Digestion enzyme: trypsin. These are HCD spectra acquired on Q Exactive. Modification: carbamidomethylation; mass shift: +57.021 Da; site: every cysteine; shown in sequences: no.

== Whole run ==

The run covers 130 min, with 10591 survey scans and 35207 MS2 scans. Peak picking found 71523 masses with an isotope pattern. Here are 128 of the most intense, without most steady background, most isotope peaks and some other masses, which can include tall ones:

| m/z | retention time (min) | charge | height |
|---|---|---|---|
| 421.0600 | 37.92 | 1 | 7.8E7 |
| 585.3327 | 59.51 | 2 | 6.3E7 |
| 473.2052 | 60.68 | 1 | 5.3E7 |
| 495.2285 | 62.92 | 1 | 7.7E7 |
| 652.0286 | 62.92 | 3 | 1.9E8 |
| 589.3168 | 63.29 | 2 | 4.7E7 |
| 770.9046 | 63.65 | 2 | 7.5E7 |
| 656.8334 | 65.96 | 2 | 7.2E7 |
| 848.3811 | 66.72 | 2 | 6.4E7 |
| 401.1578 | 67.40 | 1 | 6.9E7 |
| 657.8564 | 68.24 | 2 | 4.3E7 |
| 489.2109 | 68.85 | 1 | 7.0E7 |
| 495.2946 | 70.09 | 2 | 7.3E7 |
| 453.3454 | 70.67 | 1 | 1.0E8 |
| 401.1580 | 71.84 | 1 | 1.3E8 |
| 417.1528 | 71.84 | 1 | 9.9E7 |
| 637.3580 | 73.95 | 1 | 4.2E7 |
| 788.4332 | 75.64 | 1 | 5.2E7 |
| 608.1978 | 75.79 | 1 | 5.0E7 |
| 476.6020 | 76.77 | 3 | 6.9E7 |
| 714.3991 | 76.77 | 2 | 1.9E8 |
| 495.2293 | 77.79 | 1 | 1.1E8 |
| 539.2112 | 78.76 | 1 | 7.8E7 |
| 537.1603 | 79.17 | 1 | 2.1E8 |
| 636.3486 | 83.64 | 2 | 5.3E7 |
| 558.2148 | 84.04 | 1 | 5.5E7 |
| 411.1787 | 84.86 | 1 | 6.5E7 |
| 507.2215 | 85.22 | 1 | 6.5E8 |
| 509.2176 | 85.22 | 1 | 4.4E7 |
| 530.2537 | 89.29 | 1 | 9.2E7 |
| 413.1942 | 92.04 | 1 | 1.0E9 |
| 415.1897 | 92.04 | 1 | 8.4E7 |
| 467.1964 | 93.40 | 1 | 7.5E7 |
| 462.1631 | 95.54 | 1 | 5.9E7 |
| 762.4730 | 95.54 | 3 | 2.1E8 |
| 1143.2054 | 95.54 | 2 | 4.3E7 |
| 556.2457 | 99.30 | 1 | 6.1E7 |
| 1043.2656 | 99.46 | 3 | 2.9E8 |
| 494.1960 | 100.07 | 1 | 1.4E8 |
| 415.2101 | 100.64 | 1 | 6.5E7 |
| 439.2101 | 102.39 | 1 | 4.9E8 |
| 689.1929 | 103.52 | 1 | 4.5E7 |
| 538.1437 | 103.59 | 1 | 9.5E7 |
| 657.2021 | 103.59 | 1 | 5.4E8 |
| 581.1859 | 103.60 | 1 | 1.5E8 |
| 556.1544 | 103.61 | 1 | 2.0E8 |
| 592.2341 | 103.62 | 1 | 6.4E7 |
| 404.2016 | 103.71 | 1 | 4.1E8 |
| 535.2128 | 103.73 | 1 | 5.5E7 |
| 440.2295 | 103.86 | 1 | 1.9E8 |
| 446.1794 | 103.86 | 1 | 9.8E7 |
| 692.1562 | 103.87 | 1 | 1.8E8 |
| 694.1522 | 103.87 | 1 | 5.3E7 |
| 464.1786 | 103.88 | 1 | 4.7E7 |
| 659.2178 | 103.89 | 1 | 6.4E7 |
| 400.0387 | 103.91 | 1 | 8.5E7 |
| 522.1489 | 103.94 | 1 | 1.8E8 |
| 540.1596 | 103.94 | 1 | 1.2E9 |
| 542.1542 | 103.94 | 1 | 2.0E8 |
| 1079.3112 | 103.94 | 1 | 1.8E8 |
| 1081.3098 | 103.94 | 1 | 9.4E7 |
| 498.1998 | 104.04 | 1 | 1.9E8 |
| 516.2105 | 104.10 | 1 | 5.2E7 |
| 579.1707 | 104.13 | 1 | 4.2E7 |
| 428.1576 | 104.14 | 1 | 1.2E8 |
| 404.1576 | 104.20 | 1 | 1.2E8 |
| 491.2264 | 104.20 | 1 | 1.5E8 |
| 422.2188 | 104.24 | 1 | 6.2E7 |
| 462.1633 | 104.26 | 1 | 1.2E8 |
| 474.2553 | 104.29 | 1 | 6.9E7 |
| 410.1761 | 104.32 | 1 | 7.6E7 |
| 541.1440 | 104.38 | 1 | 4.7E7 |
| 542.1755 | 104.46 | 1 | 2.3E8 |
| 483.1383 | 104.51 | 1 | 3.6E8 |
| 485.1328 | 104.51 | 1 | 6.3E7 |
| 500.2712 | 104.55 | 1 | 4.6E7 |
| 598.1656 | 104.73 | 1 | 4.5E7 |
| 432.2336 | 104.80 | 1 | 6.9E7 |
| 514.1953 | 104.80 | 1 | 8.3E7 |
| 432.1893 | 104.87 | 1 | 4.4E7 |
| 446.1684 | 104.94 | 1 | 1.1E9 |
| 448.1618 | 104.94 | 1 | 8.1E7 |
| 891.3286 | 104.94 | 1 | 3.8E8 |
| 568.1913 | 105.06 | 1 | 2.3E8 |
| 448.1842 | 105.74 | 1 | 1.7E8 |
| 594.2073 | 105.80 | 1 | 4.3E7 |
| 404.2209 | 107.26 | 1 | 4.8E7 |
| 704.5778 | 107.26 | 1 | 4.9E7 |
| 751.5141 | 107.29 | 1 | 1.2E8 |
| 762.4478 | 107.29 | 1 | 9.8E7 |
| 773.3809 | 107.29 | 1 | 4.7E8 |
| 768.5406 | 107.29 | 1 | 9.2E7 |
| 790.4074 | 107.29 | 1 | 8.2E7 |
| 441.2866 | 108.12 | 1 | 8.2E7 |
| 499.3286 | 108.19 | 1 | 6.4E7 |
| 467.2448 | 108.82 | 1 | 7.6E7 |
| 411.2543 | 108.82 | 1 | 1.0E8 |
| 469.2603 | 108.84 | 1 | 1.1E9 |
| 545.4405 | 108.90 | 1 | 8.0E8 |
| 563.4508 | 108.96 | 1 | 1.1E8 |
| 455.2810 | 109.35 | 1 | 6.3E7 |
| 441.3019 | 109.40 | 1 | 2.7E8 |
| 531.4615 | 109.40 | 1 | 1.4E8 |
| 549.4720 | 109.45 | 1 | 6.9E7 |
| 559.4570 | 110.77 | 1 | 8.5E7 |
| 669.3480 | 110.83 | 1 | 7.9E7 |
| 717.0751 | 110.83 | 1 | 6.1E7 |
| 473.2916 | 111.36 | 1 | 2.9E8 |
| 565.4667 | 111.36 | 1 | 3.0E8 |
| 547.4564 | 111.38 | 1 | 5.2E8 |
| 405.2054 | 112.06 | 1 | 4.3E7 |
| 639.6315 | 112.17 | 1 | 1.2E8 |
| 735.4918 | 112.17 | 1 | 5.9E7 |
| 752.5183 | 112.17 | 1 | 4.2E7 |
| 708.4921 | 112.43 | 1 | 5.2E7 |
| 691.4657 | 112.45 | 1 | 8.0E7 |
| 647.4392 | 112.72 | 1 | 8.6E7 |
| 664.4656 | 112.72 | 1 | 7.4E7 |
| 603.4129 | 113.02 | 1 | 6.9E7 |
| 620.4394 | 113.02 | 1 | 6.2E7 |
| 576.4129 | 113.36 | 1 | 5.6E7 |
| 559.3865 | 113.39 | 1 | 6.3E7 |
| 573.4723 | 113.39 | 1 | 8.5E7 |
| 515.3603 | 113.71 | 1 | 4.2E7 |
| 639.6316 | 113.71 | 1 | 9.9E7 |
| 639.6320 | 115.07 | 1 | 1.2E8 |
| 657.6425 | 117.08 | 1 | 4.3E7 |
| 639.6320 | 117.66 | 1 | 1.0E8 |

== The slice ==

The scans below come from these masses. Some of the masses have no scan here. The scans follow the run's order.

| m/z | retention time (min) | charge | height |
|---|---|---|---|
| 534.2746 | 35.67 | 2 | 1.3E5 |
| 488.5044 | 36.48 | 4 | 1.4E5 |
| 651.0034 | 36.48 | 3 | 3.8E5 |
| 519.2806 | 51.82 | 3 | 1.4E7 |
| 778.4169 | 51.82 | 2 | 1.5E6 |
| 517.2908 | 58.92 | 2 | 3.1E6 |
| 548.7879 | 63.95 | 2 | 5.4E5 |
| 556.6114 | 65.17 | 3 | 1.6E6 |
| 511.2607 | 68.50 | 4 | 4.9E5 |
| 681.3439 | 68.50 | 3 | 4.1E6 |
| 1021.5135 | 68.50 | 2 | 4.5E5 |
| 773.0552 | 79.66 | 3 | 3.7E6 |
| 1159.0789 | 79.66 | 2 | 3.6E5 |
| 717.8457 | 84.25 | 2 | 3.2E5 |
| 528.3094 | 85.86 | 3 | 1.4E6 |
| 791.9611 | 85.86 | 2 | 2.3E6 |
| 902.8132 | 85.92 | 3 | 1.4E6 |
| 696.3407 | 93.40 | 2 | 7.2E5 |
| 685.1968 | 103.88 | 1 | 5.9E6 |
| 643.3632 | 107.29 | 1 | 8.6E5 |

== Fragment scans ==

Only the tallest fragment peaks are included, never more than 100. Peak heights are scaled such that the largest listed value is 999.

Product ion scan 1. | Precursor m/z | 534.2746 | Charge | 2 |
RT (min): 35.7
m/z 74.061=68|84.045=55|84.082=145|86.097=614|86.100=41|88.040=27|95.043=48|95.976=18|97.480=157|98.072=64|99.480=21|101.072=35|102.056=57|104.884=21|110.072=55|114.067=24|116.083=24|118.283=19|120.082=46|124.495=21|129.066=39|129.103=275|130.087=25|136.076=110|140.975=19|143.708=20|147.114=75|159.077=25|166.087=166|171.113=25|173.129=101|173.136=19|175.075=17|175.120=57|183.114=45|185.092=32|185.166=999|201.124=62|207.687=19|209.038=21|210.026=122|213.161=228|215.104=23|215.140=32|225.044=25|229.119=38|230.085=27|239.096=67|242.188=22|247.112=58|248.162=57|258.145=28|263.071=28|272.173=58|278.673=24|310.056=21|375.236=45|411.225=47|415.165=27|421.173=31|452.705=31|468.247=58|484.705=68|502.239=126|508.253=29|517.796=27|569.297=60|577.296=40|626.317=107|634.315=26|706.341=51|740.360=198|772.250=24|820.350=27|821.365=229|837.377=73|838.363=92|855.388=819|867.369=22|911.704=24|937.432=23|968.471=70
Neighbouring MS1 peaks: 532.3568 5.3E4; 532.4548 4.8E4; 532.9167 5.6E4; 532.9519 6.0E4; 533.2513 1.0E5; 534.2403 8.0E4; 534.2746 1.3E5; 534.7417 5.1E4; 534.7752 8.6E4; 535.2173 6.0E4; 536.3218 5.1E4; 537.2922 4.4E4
Labelled peaks: Imm-T = 74.061, Imm-K-NH3 = 84.082, Imm-L/I = 86.097, Imm-D = 88.040, y1-H2O = 129.103, y1-NH3 = 130.087, Imm-Y = 136.076, y1 = 147.114, int GT = 159.077, a2 = 185.166, int ID-CO = 201.124, b2 = 213.161, int ID = 229.119, y2 = 248.162, y3 = 411.225, y4 = 468.247, y5 = 569.297, y6 = 626.317, y7 = 740.360, y8-H2O = 837.377, y8-NH3 = 838.363, y8 = 855.388, y9 = 968.471
Putative peptide: VIDNGTGYTK
Chance of being right: 0.99

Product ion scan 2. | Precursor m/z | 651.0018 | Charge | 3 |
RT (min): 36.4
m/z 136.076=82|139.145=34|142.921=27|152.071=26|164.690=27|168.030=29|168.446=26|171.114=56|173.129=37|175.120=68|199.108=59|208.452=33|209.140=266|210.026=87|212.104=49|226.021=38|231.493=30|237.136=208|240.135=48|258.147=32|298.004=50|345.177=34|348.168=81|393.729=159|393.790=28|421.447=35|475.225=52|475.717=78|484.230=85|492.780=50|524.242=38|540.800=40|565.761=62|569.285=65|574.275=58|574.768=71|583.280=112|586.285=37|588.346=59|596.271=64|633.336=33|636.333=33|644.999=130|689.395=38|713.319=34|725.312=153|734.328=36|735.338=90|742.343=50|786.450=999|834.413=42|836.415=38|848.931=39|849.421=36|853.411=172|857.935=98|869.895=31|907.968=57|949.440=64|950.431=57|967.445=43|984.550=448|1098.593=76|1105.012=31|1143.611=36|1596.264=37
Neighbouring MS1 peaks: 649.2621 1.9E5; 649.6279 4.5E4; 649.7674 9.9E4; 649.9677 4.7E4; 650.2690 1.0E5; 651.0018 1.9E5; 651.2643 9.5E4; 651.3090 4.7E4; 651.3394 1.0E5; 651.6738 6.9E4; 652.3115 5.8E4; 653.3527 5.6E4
Labelled peaks: int PT-CO = 171.114, y1 = 175.120, int PT = 199.108, a2 = 209.140, int NP = 212.104, b2 = 237.136, int EK-H2O = 240.135, int EK = 258.147, b3-H2O = 348.168, y7²⁺ = 393.729, b8-H2O²⁺ = 475.225, b8-NH3²⁺ = 475.717, b8²⁺ = 484.230, y9²⁺ = 492.780, b9-NH3²⁺ = 524.242, y10-H2O²⁺ = 540.800, b10-H2O²⁺ = 574.275, b10-NH3²⁺ = 574.768, b10²⁺ = 583.280, y5 = 588.346, b5 = 596.271, parent-H2O³⁺ = 644.999, y6 = 689.395, b6 = 725.312, y7 = 786.450, y15-H2O²⁺ = 848.931, y15-NH3²⁺ = 849.421, b7 = 853.411, y15²⁺ = 857.935, b8-H2O = 949.440, b8-NH3 = 950.431, b8 = 967.445, y9 = 984.550, y10 = 1098.593
Putative peptide: HVETEEKNPTPTAQTLR
Chance of being right: 0.99

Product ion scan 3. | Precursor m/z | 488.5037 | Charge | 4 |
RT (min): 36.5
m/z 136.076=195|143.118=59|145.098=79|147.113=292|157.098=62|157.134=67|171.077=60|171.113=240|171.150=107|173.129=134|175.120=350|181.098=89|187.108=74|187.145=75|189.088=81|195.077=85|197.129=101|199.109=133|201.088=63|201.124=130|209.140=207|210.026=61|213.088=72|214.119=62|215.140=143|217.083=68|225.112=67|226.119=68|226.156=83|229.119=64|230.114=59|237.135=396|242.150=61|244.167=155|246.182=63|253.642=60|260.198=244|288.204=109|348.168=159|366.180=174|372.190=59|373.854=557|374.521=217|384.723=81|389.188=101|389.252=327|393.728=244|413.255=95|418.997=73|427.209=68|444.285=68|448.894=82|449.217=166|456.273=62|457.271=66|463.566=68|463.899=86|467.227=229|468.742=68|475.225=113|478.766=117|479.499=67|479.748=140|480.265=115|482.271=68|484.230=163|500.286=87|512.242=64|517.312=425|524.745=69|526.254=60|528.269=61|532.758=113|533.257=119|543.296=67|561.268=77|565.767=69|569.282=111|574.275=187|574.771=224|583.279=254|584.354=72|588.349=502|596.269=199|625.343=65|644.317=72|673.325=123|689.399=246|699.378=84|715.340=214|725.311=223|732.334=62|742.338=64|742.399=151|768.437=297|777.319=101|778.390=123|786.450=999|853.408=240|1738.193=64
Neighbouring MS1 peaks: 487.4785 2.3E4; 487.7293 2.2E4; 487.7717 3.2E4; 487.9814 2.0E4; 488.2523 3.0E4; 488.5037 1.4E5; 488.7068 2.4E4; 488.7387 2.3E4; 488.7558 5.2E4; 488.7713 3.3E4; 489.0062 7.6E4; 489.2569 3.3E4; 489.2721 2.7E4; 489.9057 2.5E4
Same neutral mass as scan 2, in a different charge state and at about the same time. Shared peaks include that scan's b7, b8²⁺, b10²⁺, y1, y5, y6, y7 and y7²⁺.
Labelled peaks: int PT-CO = 171.113, y1 = 175.120, int PT-H2O = 181.098, int TL-CO = 187.145, int TL-H2O = 197.129, int PT = 199.109, int VE-CO = 201.124, a2 = 209.140, int TL = 215.140, b4-H2O²⁺ = 225.112, int VE = 229.119, int QT = 230.114, b2 = 237.135, y2 = 288.204, b3-H2O = 348.168, b3 = 366.180, int EKN = 372.190, y7-H2O²⁺ = 384.723, b10³⁺ = 389.188, y3 = 389.252, y7²⁺ = 393.728, b7²⁺ = 427.209, b4-H2O = 449.217, b4 = 467.227, b8-H2O²⁺ = 475.225, b8²⁺ = 484.230, y4-NH3 = 500.286, y4 = 517.312, b9²⁺ = 532.758, b9²⁺+i = 533.257, b10-H2O²⁺ = 574.275, b10-NH3²⁺ = 574.771, b10²⁺ = 583.279, y5 = 588.349, b5 = 596.269, b12-H2O²⁺ = 673.325, y6 = 689.399, b6 = 725.311, y7-H2O = 768.437, y7 = 786.450, b7 = 853.408
Putative peptide: HVETEEKNPTPTAQTLR
Chance of being right: 0.99

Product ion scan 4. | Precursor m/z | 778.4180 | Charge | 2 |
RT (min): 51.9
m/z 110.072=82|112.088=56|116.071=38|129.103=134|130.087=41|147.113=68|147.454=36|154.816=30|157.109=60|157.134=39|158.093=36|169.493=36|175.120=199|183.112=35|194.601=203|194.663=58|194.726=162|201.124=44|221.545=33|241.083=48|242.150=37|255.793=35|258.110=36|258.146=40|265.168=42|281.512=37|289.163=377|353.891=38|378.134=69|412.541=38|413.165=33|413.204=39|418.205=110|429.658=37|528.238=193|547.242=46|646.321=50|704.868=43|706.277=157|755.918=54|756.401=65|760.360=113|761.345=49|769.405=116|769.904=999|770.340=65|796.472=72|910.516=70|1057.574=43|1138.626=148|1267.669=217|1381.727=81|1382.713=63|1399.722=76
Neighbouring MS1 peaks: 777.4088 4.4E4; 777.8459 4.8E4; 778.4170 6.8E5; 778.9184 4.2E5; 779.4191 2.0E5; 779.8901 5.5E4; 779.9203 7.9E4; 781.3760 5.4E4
Labelled peaks: Imm-R-NH3 = 112.088, y1-H2O = 157.109, y1-NH3 = 158.093, y1 = 175.120, int LAG = 242.150, y2 = 289.163, y3 = 418.205, y5 = 646.321, y6 = 760.360, parent-H2O²⁺ = 769.405, parent-NH3²⁺ = 769.904, b8 = 796.472, b9 = 910.516, b11 = 1138.626, b12 = 1267.669, y13 = 1399.722
Putative peptide: RLAGIGVENVEENR
Chance of being right: 0.99

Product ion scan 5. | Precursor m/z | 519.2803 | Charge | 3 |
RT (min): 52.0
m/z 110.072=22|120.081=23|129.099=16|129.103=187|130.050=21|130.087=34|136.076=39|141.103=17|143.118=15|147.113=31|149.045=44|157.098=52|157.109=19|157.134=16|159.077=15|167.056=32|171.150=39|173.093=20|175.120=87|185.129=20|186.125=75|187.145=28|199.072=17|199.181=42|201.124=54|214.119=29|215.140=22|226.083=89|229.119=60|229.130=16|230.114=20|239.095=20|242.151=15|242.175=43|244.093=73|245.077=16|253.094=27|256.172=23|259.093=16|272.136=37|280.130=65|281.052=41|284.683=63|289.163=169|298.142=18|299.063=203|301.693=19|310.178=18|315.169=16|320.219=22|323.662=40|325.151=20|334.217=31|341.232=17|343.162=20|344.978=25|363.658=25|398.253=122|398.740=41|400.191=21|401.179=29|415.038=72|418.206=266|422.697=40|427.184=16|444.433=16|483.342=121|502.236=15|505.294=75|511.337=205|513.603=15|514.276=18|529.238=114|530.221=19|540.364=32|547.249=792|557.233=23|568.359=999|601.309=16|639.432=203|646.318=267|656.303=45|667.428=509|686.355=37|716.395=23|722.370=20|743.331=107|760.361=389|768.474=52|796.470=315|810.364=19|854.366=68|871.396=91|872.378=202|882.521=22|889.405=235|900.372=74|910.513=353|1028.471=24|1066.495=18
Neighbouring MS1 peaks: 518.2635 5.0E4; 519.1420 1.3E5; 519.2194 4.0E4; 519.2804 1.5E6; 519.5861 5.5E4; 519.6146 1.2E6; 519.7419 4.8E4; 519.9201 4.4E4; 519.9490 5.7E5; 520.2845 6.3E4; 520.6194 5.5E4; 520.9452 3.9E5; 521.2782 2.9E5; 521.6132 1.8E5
Same neutral mass as scan 4, at another charge and at about the same time. Recurring here: scan 4's b8, b9, y1, y2, y3, y5 and y6.
Labelled peaks: int GV-CO = 129.103, int GV = 157.098, y1-H2O = 157.109, int LA-CO = 157.134, y1 = 175.120, int LA = 185.129, int NV-CO = 186.125, int VE-CO = 201.124, int NV = 214.119, int EN-H2O = 226.083, int VE = 229.119, int LAG = 242.151, int EN = 244.093, b5²⁺ = 256.172, int EE = 259.093, y2-NH3 = 272.136, b6²⁺ = 284.683, y2 = 289.163, y5²⁺ = 323.662, int VEN-H2O = 325.151, b7²⁺ = 334.217, b3 = 341.232, int VEN = 343.162, b4 = 398.253, b8²⁺ = 398.740, y3-H2O = 400.191, y3-NH3 = 401.179, y3 = 418.206, a5 = 483.342, b10²⁺ = 505.294, b5 = 511.337, parent-NH3³⁺ = 513.603, y4-H2O = 529.238, y4-NH3 = 530.221, a6 = 540.364, y4 = 547.249, b6 = 568.359, a7 = 639.432, y5 = 646.318, b7 = 667.428, y6-NH3 = 743.331, y6 = 760.361, a8 = 768.474, b8 = 796.470, y7-H2O = 871.396, y7-NH3 = 872.378, a9 = 882.521, y7 = 889.405, b9 = 910.513, y9-NH3 = 1028.471
Putative peptide: RLAGIGVENVEENR
Chance of being right: 0.99

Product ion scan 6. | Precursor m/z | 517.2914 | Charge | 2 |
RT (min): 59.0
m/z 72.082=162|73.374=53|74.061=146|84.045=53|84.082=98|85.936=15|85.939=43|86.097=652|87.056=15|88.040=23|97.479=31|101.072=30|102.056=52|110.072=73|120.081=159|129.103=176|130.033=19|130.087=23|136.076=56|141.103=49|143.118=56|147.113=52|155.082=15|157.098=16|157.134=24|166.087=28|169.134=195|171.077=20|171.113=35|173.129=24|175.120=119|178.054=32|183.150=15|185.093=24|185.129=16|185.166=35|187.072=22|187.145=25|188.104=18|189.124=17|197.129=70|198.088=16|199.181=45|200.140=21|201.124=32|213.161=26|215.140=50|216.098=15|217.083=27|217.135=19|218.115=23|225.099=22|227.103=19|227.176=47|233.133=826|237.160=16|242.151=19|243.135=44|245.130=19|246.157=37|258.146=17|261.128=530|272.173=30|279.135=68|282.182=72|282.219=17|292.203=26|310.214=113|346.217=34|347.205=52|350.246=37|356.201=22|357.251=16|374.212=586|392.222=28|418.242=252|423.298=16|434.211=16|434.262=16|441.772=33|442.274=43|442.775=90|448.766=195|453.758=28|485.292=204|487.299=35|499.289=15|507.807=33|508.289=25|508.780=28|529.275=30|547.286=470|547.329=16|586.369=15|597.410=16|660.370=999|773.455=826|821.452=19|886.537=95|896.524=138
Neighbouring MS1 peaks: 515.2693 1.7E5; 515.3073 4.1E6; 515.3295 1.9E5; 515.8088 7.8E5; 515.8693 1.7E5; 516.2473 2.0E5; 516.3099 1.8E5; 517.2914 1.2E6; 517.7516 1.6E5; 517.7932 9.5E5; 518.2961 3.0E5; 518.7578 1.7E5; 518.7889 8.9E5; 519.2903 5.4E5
Labelled peaks: Imm-T = 74.061, Imm-E-H2O = 84.045, Imm-L/I = 86.097, Imm-E = 102.056, y1 = 175.120, b2-CH4SO = 197.129, int LL-CO = 199.181, int LE-CO = 215.140, int LL = 227.176, a2 = 233.133, int LE = 243.135, y2 = 246.157, b2 = 261.128, b3-CH4SO = 310.214, a3 = 346.217, y3 = 347.205, b3-H2O = 356.201, b3 = 374.212, y4 = 418.242, b4-CH4SO = 423.298, parent-CH4SO²⁺ = 485.292, b4 = 487.299, parent-H2O²⁺ = 508.289, parent-NH3²⁺ = 508.780, y5-H2O = 529.275, y5 = 547.286, y6 = 660.370, y7 = 773.455, y8 = 886.537
Putative peptide: M[+15.9949]LLLEATAR
Chance of being right: 0.99

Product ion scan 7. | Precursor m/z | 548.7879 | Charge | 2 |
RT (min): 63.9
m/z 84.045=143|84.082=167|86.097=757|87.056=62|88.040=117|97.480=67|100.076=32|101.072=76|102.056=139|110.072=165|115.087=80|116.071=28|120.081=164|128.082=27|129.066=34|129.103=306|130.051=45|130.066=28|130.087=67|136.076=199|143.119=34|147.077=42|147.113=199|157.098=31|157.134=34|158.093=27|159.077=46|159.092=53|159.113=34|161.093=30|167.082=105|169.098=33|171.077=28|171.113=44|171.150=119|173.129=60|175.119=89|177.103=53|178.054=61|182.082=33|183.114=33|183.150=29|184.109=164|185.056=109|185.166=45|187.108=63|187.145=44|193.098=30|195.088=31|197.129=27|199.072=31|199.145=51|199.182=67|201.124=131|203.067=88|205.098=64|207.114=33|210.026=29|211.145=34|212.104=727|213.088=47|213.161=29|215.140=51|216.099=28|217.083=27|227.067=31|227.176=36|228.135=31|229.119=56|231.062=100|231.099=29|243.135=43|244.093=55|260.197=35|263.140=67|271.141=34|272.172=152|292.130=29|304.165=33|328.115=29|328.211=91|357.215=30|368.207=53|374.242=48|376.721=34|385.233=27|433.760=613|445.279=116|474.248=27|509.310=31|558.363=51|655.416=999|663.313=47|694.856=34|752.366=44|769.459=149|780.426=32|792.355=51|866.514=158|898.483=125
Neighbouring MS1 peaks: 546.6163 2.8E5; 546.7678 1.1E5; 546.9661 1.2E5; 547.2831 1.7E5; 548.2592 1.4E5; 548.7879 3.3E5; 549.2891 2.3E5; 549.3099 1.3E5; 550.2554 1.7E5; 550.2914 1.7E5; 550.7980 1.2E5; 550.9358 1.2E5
Labelled peaks: Imm-K-NH3 = 84.082, Imm-L/I = 86.097, Imm-N = 87.056, a1 = 88.040, y1-H2O = 129.103, y1-NH3 = 130.087, y1 = 147.113, a2 = 203.067, b2 = 231.062, y2 = 260.197, b3 = 328.115, y6²⁺ = 328.211, y3-NH3 = 357.215, y3 = 374.242, y7-NH3²⁺ = 376.721, y7²⁺ = 385.233, y8²⁺ = 433.760, y4 = 445.279, int PLANL = 509.310, y5 = 558.363, y6 = 655.416, y7 = 769.459, y8 = 866.514
Putative peptide: DDPNPLANLK
Chance of being right: 0.99

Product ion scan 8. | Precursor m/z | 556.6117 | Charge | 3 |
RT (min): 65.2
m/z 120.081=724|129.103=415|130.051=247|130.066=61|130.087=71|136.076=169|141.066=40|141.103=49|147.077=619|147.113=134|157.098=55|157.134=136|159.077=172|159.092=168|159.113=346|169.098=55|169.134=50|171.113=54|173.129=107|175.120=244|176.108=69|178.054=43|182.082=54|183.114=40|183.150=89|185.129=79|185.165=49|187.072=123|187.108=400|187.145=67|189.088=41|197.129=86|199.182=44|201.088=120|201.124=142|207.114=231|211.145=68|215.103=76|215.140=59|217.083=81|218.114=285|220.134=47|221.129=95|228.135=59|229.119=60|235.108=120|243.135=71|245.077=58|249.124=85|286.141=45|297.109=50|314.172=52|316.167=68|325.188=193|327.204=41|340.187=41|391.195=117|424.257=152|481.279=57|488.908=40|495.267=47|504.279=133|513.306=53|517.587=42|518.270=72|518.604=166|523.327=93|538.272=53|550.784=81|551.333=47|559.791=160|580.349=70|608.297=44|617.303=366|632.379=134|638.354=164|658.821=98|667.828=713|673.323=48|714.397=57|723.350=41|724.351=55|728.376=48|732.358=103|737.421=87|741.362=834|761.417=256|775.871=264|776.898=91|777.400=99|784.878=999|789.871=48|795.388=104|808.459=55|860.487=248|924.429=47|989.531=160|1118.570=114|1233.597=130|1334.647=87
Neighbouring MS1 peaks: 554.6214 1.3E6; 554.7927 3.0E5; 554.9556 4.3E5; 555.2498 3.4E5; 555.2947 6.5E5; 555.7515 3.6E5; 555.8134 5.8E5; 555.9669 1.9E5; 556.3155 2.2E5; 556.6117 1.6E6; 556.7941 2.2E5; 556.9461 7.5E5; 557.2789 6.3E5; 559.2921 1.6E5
Labelled peaks: Imm-F = 120.081, a2 = 159.113, b2-H2O = 169.098, y1 = 175.120, b2 = 187.108, int LT-CO = 187.145, int TN[+0.9840]-CO = 189.088, int LT-H2O = 197.129, int EV-CO = 201.124, int SF-CO = 207.114, int LT = 215.140, int TN[+0.9840] = 217.083, int FT-CO = 221.129, int EV = 229.119, int SF = 235.108, int N[+0.9840]E = 245.077, int FT = 249.124, b3-H2O = 316.167, y3 = 391.195, y8²⁺ = 495.267, y4 = 504.279, y9-H2O²⁺ = 550.784, y9²⁺ = 559.791, y10-H2O²⁺ = 608.297, y10²⁺ = 617.303, y5 = 632.379, y11-H2O²⁺ = 658.821, y11²⁺ = 667.828, y12-H2O²⁺ = 732.358, y12²⁺ = 741.362, y6 = 761.417, y13-H2O²⁺ = 775.871, y13²⁺ = 784.878, y7 = 860.487, y8 = 989.531, y9 = 1118.570, y10 = 1233.597, y11 = 1334.647
Putative peptide: VSFTN[+0.9840]EEVEKLTDR
Chance of being right: 0.99

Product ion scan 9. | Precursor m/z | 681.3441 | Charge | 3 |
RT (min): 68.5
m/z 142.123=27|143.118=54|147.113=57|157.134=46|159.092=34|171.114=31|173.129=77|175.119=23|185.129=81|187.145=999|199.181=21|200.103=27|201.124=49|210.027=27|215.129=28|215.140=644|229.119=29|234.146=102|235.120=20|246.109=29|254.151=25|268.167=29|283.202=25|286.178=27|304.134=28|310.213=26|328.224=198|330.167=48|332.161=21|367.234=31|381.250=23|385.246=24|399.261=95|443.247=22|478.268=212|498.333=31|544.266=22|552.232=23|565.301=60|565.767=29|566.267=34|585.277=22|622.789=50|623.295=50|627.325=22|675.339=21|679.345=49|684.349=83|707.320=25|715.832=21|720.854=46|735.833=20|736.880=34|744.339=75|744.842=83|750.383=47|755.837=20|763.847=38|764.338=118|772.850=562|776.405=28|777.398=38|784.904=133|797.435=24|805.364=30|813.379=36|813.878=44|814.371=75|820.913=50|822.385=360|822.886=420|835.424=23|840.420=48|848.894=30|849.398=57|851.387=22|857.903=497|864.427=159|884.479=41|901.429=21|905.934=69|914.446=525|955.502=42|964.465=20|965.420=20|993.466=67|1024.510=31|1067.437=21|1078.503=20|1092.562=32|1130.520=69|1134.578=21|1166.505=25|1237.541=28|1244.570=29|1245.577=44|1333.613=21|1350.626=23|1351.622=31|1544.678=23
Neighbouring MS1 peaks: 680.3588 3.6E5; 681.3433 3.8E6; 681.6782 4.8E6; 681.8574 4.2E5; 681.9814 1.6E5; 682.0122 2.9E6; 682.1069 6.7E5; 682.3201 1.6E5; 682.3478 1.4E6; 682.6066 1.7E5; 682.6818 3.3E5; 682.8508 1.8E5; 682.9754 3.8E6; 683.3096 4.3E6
Labelled peaks: int AV-CO = 143.118, y1 = 147.113, int LA-CO = 157.134, Imm-W = 159.092, int AV = 171.114, int LA = 185.129, a2 = 187.145, b2 = 215.140, y2 = 234.146, b3-H2O = 310.213, b3 = 328.224, int SPF = 332.161, b4-H2O = 381.250, b4 = 399.261, y4 = 478.268, b5 = 498.333, y5 = 565.301, y10²⁺ = 565.767, y10²⁺+i = 566.267, y11²⁺ = 622.789, y11²⁺+i = 623.295, parent-H2O³⁺ = 675.339, y6 = 679.345, y12-NH3²⁺ = 707.320, y12²⁺ = 715.832, y13-NH3²⁺ = 735.833, y13²⁺ = 744.339, y13²⁺+i = 744.842, y7 = 750.383, y14-H2O²⁺ = 763.847, y14-NH3²⁺ = 764.338, y14²⁺ = 772.850, y15-H2O²⁺ = 813.379, y15-NH3²⁺ = 813.878, y15²⁺ = 822.385, y15²⁺+i = 822.886, y16-H2O²⁺ = 848.894, y16-NH3²⁺ = 849.398, y16²⁺ = 857.903, y8 = 864.427, y17-NH3²⁺ = 905.934, y17²⁺ = 914.446, y9 = 993.466, y10 = 1130.520, y11 = 1244.570, y11+i = 1245.577
Putative peptide: TLLAVGGWNHENANSPFSK
Chance of being right: 0.99

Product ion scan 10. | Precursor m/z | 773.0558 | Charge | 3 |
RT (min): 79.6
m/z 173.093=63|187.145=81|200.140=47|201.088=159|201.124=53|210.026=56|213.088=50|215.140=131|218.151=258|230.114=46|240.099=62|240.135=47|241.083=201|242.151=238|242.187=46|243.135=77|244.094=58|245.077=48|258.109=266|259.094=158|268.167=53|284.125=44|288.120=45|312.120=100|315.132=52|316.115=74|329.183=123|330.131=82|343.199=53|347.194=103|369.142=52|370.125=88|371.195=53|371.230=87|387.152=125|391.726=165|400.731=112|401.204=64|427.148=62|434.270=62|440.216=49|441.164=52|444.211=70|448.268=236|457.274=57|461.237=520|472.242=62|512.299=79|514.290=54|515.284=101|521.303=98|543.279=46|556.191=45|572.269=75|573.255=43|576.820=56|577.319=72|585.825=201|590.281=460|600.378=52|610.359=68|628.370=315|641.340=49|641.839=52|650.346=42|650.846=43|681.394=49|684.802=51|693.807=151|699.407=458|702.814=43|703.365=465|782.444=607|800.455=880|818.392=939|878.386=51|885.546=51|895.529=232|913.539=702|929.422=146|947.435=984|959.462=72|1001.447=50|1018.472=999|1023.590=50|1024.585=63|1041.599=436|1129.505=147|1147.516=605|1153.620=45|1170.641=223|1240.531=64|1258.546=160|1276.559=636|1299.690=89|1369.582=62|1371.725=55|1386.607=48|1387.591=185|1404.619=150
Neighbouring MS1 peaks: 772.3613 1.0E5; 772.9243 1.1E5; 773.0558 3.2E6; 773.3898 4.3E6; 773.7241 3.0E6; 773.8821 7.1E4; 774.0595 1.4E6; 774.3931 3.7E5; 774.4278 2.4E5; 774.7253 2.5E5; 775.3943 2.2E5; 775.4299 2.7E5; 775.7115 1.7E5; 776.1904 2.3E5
Labelled peaks: int EA-CO = 173.093, int TI-CO = 187.145, y2-H2O = 200.140, int EA = 201.088, y2-NH3 = 201.124, int TI = 215.140, y2 = 218.151, int QE-CO = 230.114, int QE-H2O = 240.099, int EE-H2O = 241.083, int LQ = 242.151, b2 = 242.187, int LE = 243.135, int EN = 244.094, int ED = 245.077, int QE = 258.109, int EE = 259.094, int EGT = 288.120, int EEA-H2O = 312.120, int NEA = 315.132, int AED = 316.115, y3-H2O = 329.183, int EEA = 330.131, int TLQ = 343.199, y3 = 347.194, int QEE-H2O = 369.142, int LQE = 371.195, b3 = 371.230, int QEE = 387.152, b8-H2O²⁺ = 391.726, b8²⁺ = 400.731, int LEGT = 401.204, y4-NH3 = 444.211, b9-H2O²⁺ = 448.268, b9²⁺ = 457.274, y4 = 461.237, int TLQE = 472.242, b10-H2O²⁺ = 512.299, b10²⁺ = 521.303, y5-H2O = 572.269, y5-NH3 = 573.255, b11-H2O²⁺ = 576.820, b11-H2O²⁺+i = 577.319, b11²⁺ = 585.825, y5 = 590.281, b12-H2O²⁺ = 641.340, b12-H2O²⁺+i = 641.839, b12²⁺ = 650.346, b12²⁺+i = 650.846, b7-H2O = 681.394, y12-H2O²⁺ = 693.807, b7 = 699.407, y12²⁺ = 702.814, y6 = 703.365, b8-H2O = 782.444, b8 = 800.455, y7 = 818.392, a9 = 885.546, b9-H2O = 895.529, b9 = 913.539, y8-H2O = 929.422, y8 = 947.435, y9-NH3 = 1001.447, y9 = 1018.472, b10-H2O = 1023.590, b10-H2O+i = 1024.585, b10 = 1041.599, y10-H2O = 1129.505, y10 = 1147.516, b11-NH3 = 1153.620, b11 = 1170.641, y11-H2O = 1258.546, y11 = 1276.559, b12 = 1299.690, y12-H2O = 1386.607, y12-NH3 = 1387.591, y12 = 1404.619
Putative peptide: KLEGTIGTLQEEAEDLENEAK
Chance of being right: 0.99

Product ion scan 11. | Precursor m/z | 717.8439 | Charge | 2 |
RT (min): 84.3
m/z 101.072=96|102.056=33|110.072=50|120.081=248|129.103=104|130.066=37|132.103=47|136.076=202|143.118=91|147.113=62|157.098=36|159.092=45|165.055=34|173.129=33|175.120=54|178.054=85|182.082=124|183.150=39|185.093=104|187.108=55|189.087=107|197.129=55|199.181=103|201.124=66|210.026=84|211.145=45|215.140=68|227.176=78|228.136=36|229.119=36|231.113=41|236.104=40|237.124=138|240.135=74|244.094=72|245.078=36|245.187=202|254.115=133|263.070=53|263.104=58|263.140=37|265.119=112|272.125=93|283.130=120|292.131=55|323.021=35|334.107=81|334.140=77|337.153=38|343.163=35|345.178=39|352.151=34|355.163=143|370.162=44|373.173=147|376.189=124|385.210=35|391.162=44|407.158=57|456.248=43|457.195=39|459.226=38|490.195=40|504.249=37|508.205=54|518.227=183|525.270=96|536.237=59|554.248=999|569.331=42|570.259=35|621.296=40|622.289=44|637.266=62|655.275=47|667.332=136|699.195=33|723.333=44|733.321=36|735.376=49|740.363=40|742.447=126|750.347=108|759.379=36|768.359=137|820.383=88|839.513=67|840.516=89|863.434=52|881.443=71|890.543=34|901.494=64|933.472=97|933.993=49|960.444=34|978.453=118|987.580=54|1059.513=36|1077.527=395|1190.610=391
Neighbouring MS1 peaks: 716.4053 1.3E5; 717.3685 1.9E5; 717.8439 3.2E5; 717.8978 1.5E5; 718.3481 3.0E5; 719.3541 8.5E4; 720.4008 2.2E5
Labelled peaks: Imm-Q = 101.072, Imm-F = 120.081, Imm-Y = 136.076, y1 = 182.082, a2 = 237.124, int PSS-H2O = 254.115, b2 = 265.119, int PSS = 272.125, y2 = 283.130, y3-H2O = 352.151, y3 = 370.162, int PSST = 373.173, int DFL = 376.189, int IPSS = 385.210, int QDF = 391.162, int YQD = 407.158, y4 = 457.195, b4-H2O = 490.195, int QDFL = 504.249, b4 = 508.205, y5-H2O = 536.237, y5 = 554.248, b5-H2O = 637.266, b5 = 655.275, y6 = 667.332, a6 = 740.363, b6-H2O = 750.347, b6 = 768.359, b7-H2O = 863.434, b7 = 881.443
Putative peptide: TYQDFLIPSSTY
Chance of being right: 0.99

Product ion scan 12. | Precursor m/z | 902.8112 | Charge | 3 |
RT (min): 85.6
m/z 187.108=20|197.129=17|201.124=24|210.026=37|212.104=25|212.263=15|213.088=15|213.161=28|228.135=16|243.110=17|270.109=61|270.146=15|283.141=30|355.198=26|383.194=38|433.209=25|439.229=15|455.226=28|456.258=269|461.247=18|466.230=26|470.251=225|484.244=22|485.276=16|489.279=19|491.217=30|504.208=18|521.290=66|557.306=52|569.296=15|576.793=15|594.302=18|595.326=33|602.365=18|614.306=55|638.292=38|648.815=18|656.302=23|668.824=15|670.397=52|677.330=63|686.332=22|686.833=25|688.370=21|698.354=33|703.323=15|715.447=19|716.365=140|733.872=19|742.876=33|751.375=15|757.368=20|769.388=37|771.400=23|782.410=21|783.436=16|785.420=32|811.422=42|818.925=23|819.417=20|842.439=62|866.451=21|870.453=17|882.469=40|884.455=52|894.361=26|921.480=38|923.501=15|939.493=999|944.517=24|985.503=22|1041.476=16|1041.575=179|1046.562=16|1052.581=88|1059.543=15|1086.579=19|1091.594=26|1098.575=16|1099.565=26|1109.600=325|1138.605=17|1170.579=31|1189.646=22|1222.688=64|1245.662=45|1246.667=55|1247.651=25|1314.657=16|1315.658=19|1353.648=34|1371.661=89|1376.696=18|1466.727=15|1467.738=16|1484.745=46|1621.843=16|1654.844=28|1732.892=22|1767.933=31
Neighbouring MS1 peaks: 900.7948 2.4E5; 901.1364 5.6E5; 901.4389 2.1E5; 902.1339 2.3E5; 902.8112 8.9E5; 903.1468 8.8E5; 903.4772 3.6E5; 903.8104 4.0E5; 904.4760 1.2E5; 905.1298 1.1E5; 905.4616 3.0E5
Labelled peaks: int PD = 213.088, b2 = 213.161, int GQG = 243.110, int GPD = 270.109, int PAT = 270.146, int LGPD = 383.194, y4-NH3 = 439.229, int PATGQ = 455.226, y4 = 456.258, y9-H2O²⁺ = 461.247, y9²⁺ = 470.251, int PGDLT = 484.244, y5 = 557.306, b6 = 569.296, y6 = 670.397, a7 = 688.370, b7-H2O = 698.354, b7 = 716.365, y7 = 785.420, y8 = 842.439, b9-H2O = 866.451, b9 = 884.455, y9-H2O = 921.480, y9 = 939.493, b10 = 985.503, y10 = 1052.581, y11-H2O = 1091.594, y11 = 1109.600, b12 = 1170.579, y12 = 1222.688, b15-H2O = 1353.648, b15 = 1371.661, b16-H2O = 1466.727, b16-H2O+i = 1467.738, b16 = 1484.745, b18 = 1654.844, b19 = 1767.933
Putative peptide: VLGPDSFPATGQGSGLLGLPGDLTPPSR
Chance of being right: 0.99

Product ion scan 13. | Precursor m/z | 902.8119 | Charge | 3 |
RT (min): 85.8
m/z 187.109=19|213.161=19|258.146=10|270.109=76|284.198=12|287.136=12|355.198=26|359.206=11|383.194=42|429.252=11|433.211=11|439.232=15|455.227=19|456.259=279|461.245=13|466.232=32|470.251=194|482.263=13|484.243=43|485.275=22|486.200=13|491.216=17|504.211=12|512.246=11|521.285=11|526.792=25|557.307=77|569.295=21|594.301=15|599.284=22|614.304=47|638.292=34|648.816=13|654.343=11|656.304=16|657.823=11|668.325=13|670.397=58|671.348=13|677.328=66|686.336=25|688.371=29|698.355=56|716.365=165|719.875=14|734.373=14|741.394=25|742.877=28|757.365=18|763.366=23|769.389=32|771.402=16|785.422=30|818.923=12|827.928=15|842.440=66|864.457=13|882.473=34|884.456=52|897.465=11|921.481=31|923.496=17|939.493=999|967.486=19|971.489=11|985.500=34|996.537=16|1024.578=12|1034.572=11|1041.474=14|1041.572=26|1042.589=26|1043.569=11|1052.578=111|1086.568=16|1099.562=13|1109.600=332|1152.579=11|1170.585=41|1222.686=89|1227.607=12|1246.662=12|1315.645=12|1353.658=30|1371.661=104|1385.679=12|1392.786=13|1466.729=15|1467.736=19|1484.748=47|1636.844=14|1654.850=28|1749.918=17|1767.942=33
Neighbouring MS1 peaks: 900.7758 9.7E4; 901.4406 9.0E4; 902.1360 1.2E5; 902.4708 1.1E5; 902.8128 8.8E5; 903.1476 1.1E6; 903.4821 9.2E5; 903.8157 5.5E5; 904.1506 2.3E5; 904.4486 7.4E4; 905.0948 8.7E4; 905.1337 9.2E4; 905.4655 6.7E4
The same precursor as scan 12 and at about the same time. Shared peaks include scan 12's y6, y7, y8, y9, y9²⁺, y10, y11 and y12.
Labelled peaks: b2 = 213.161, int SGL = 258.146, int GPD = 270.109, int GLL = 284.198, int TGQ = 287.136, y3 = 359.206, int LGPD = 383.194, y4-NH3 = 439.232, int PATGQ = 455.227, y4 = 456.259, y9-H2O²⁺ = 461.245, y9²⁺ = 470.251, b5 = 482.263, int PGDLT = 484.243, int PATGQG = 512.246, y10²⁺ = 526.792, y5 = 557.307, b6 = 569.295, y6 = 670.397, a7 = 688.371, b7-H2O = 698.355, b7 = 716.365, y7 = 785.422, y8 = 842.440, b9 = 884.456, y9-H2O = 921.481, y9 = 939.493, b10-H2O = 967.486, b10 = 985.500, y10-H2O = 1034.572, y10 = 1052.578, y11 = 1109.600, b12-H2O = 1152.579, b12 = 1170.585, y12 = 1222.686, b13 = 1227.607, b15-H2O = 1353.658, b15 = 1371.661, y14 = 1392.786, b16-H2O = 1466.729, b16-H2O+i = 1467.736, b16 = 1484.748, b18-H2O = 1636.844, b18 = 1654.850, b19-H2O = 1749.918, b19 = 1767.942
Putative peptide: VLGPDSFPATGQGSGLLGLPGDLTPPSR
Chance of being right: 0.99

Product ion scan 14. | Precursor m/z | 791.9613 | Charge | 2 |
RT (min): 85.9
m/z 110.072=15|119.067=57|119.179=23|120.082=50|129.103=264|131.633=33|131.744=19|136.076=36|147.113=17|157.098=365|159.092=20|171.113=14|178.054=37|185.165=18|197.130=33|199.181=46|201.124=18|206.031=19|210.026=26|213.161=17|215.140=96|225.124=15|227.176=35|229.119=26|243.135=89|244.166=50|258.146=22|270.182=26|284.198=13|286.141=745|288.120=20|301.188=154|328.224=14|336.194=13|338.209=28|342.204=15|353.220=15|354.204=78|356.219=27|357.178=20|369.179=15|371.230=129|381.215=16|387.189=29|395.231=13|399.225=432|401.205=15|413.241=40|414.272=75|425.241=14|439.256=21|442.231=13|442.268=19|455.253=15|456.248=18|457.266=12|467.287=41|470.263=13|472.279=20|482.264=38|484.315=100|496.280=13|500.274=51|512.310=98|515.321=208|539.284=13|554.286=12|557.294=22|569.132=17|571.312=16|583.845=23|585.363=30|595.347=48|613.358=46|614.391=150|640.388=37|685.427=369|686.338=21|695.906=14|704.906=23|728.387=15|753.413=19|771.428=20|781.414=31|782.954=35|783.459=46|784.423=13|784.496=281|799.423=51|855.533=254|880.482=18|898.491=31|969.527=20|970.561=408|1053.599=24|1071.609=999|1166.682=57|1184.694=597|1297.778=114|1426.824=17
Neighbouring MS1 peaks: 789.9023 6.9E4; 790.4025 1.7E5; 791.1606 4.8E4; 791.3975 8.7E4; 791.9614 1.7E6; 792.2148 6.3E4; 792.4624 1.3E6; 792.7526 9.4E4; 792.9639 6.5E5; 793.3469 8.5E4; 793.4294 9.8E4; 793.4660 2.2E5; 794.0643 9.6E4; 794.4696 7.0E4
Labelled peaks: a2 = 129.103, y1 = 147.113, b2 = 157.098, int AV = 171.113, int LT-H2O = 197.130, int IL-CO = 199.181, int VT = 201.124, int LT = 215.140, int EI-H2O = 225.124, int IL = 227.176, int VE = 229.119, int EI = 243.135, y2 = 244.166, a3 = 258.146, int VAV = 270.182, b3 = 286.141, int TDA = 288.120, y3 = 301.188, int ILT = 328.224, int EIL-H2O = 338.209, int VEI = 342.204, int EIL = 356.219, int DAVA = 357.178, a4 = 371.230, b4-H2O = 381.215, int TDAV = 387.189, b4 = 399.225, int LTDA = 401.205, y4 = 414.272, int EILT = 457.266, a5 = 484.315, b5 = 512.310, y5 = 515.321, y12-H2O²⁺ = 583.845, a6 = 585.363, b6-H2O = 595.347, b6 = 613.358, y6 = 614.391, y13-H2O²⁺ = 640.388, y7 = 685.427, y14-H2O²⁺ = 704.906, b7 = 728.387, a8 = 771.428, b8-H2O = 781.414, parent-H2O²⁺ = 782.954, parent-H2O²⁺+i = 783.459, y8 = 784.496, b8 = 799.423, y9 = 855.533, b9-H2O = 880.482, b9 = 898.491, b10 = 969.527, y10 = 970.561, y11-H2O = 1053.599, y11 = 1071.609, y12-H2O = 1166.682, y12 = 1184.694, y13 = 1297.778, y14 = 1426.824
Putative peptide: GVEILTDAVAVTLGPK
Chance of being right: 0.99

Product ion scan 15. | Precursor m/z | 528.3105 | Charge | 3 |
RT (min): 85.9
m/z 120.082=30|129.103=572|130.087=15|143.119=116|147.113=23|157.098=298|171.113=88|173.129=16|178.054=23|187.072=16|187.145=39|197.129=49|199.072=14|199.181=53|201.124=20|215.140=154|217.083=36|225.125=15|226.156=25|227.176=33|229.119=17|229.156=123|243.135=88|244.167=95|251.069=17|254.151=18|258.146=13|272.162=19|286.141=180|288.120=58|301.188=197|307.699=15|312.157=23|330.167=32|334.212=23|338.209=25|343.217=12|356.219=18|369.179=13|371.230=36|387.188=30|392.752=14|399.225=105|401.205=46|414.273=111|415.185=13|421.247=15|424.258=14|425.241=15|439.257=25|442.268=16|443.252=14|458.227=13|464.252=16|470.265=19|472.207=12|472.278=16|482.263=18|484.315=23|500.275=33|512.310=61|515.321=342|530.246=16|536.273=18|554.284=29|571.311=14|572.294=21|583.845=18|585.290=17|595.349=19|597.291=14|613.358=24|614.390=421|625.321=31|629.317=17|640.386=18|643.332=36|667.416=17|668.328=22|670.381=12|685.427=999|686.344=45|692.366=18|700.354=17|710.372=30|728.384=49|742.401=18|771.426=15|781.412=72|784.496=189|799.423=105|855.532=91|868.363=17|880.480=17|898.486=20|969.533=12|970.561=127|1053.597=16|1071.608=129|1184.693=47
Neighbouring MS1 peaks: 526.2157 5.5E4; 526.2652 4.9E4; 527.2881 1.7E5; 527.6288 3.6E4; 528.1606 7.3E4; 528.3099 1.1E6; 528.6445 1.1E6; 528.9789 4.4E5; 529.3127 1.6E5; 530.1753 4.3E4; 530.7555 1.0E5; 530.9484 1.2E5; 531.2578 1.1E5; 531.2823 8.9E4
Same neutral mass as scan 14, at another charge and at about the same time. Shared peaks include scan 14's y5, y6, y7, y8, y9, y10, y11 and y12.
Labelled peaks: a2 = 129.103, y1-NH3 = 130.087, int AV-CO = 143.119, y1 = 147.113, b2 = 157.098, int AV = 171.113, int VT-CO = 173.129, int DA = 187.072, int LT-CO = 187.145, int LT-H2O = 197.129, int TD-H2O = 199.072, int IL-CO = 199.181, int VT = 201.124, int LT = 215.140, int TD = 217.083, int EI-H2O = 225.125, y2-H2O = 226.156, int IL = 227.176, int VE = 229.119, int EI = 243.135, y2 = 244.167, int AVT-H2O = 254.151, a3 = 258.146, int AVT = 272.162, b3 = 286.141, int TDA = 288.120, y3 = 301.188, y6²⁺ = 307.699, int LTD-H2O = 312.157, int LTD = 330.167, y7-H2O²⁺ = 334.212, int EIL-H2O = 338.209, y7²⁺ = 343.217, int EIL = 356.219, a4 = 371.230, int TDAV = 387.188, y8²⁺ = 392.752, b4 = 399.225, int LTDA = 401.205, y4 = 414.273, int ILTD = 443.252, a5 = 484.315, b5 = 512.310, y5 = 515.321, y12-H2O²⁺ = 583.845, b6-H2O = 595.349, b6 = 613.358, y6 = 614.390, y13-H2O²⁺ = 640.386, y7-H2O = 667.416, y7 = 685.427, b7-H2O = 710.372, b7 = 728.384, a8 = 771.426, b8-H2O = 781.412, y8 = 784.496, b8 = 799.423, y9 = 855.532, b9-H2O = 880.480, b9 = 898.486, b10 = 969.533, y10 = 970.561, y11-H2O = 1053.597, y11 = 1071.608, y12 = 1184.693
Putative peptide: GVEILTDAVAVTLGPK
Chance of being right: 0.99

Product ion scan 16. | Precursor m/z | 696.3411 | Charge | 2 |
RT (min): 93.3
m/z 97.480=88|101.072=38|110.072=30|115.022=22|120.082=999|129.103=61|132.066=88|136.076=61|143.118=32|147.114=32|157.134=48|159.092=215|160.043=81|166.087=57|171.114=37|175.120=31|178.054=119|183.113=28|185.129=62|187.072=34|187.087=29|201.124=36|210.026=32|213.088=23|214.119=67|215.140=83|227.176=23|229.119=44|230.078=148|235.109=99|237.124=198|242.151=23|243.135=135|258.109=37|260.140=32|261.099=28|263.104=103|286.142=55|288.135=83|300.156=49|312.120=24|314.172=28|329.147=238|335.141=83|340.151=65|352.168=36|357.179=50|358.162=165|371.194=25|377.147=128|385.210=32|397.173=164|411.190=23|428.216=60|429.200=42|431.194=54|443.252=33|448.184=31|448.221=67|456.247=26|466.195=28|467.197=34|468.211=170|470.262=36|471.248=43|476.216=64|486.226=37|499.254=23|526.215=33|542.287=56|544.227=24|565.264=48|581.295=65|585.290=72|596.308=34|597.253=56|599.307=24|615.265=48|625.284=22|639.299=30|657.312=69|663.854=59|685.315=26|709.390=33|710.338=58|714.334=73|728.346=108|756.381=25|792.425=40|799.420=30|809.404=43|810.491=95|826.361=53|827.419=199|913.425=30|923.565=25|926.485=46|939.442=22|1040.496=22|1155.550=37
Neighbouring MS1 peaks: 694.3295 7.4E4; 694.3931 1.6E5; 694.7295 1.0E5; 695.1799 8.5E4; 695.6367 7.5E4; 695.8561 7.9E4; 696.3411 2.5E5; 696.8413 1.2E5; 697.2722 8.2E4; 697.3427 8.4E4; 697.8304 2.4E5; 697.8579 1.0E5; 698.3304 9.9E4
Labelled peaks: Imm-F = 120.082, a2 = 215.140, y2 = 237.124, b2 = 243.135, int ADA = 258.109, int DAV = 286.142, int DLA = 300.156, int VND = 329.147, b3-H2O = 340.151, int ADAV = 357.179, b3 = 358.162, int LADA = 371.194, int NDF = 377.147, int DAVV = 385.210, int VVND = 428.216, int EDLA = 429.200, a4 = 443.252, y4-H2O = 448.184, y4 = 466.195, b4 = 471.248, int VNDF = 476.216, b5 = 542.287, y5 = 565.264, b6-H2O = 639.299, b6 = 657.312, b7-H2O = 710.338, b7 = 728.346, a8 = 799.420, b8-H2O = 809.404, b8 = 827.419, b9 = 926.485, b11 = 1155.550
Putative peptide: LEDLADAVVNDFA
Chance of being right: 0.99

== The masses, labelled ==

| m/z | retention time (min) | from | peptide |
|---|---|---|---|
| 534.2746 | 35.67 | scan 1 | VIDNGTGYTK |
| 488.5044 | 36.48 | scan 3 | HVETEEKNPTPTAQTLR |
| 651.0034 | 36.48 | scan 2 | HVETEEKNPTPTAQTLR |
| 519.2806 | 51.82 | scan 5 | RLAGIGVENVEENR |
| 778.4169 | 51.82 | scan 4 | RLAGIGVENVEENR |
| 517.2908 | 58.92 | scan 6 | M[+15.9949]LLLEATAR |
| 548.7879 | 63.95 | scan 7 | DDPNPLANLK |
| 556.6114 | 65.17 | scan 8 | VSFTN[+0.9840]EEVEKLTDR |
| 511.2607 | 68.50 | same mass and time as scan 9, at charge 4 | TLLAVGGWNHENANSPFSK |
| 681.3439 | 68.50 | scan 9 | TLLAVGGWNHENANSPFSK |
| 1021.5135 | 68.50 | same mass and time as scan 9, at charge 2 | TLLAVGGWNHENANSPFSK |
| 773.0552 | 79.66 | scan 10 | KLEGTIGTLQEEAEDLENEAK |
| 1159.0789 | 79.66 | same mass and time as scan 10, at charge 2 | KLEGTIGTLQEEAEDLENEAK |
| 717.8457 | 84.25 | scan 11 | TYQDFLIPSSTY |
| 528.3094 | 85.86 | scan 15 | GVEILTDAVAVTLGPK |
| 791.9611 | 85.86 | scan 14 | GVEILTDAVAVTLGPK |
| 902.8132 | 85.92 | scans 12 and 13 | VLGPDSFPATGQGSGLLGLPGDLTPPSR |
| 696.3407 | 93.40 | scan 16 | LEDLADAVVNDFA |
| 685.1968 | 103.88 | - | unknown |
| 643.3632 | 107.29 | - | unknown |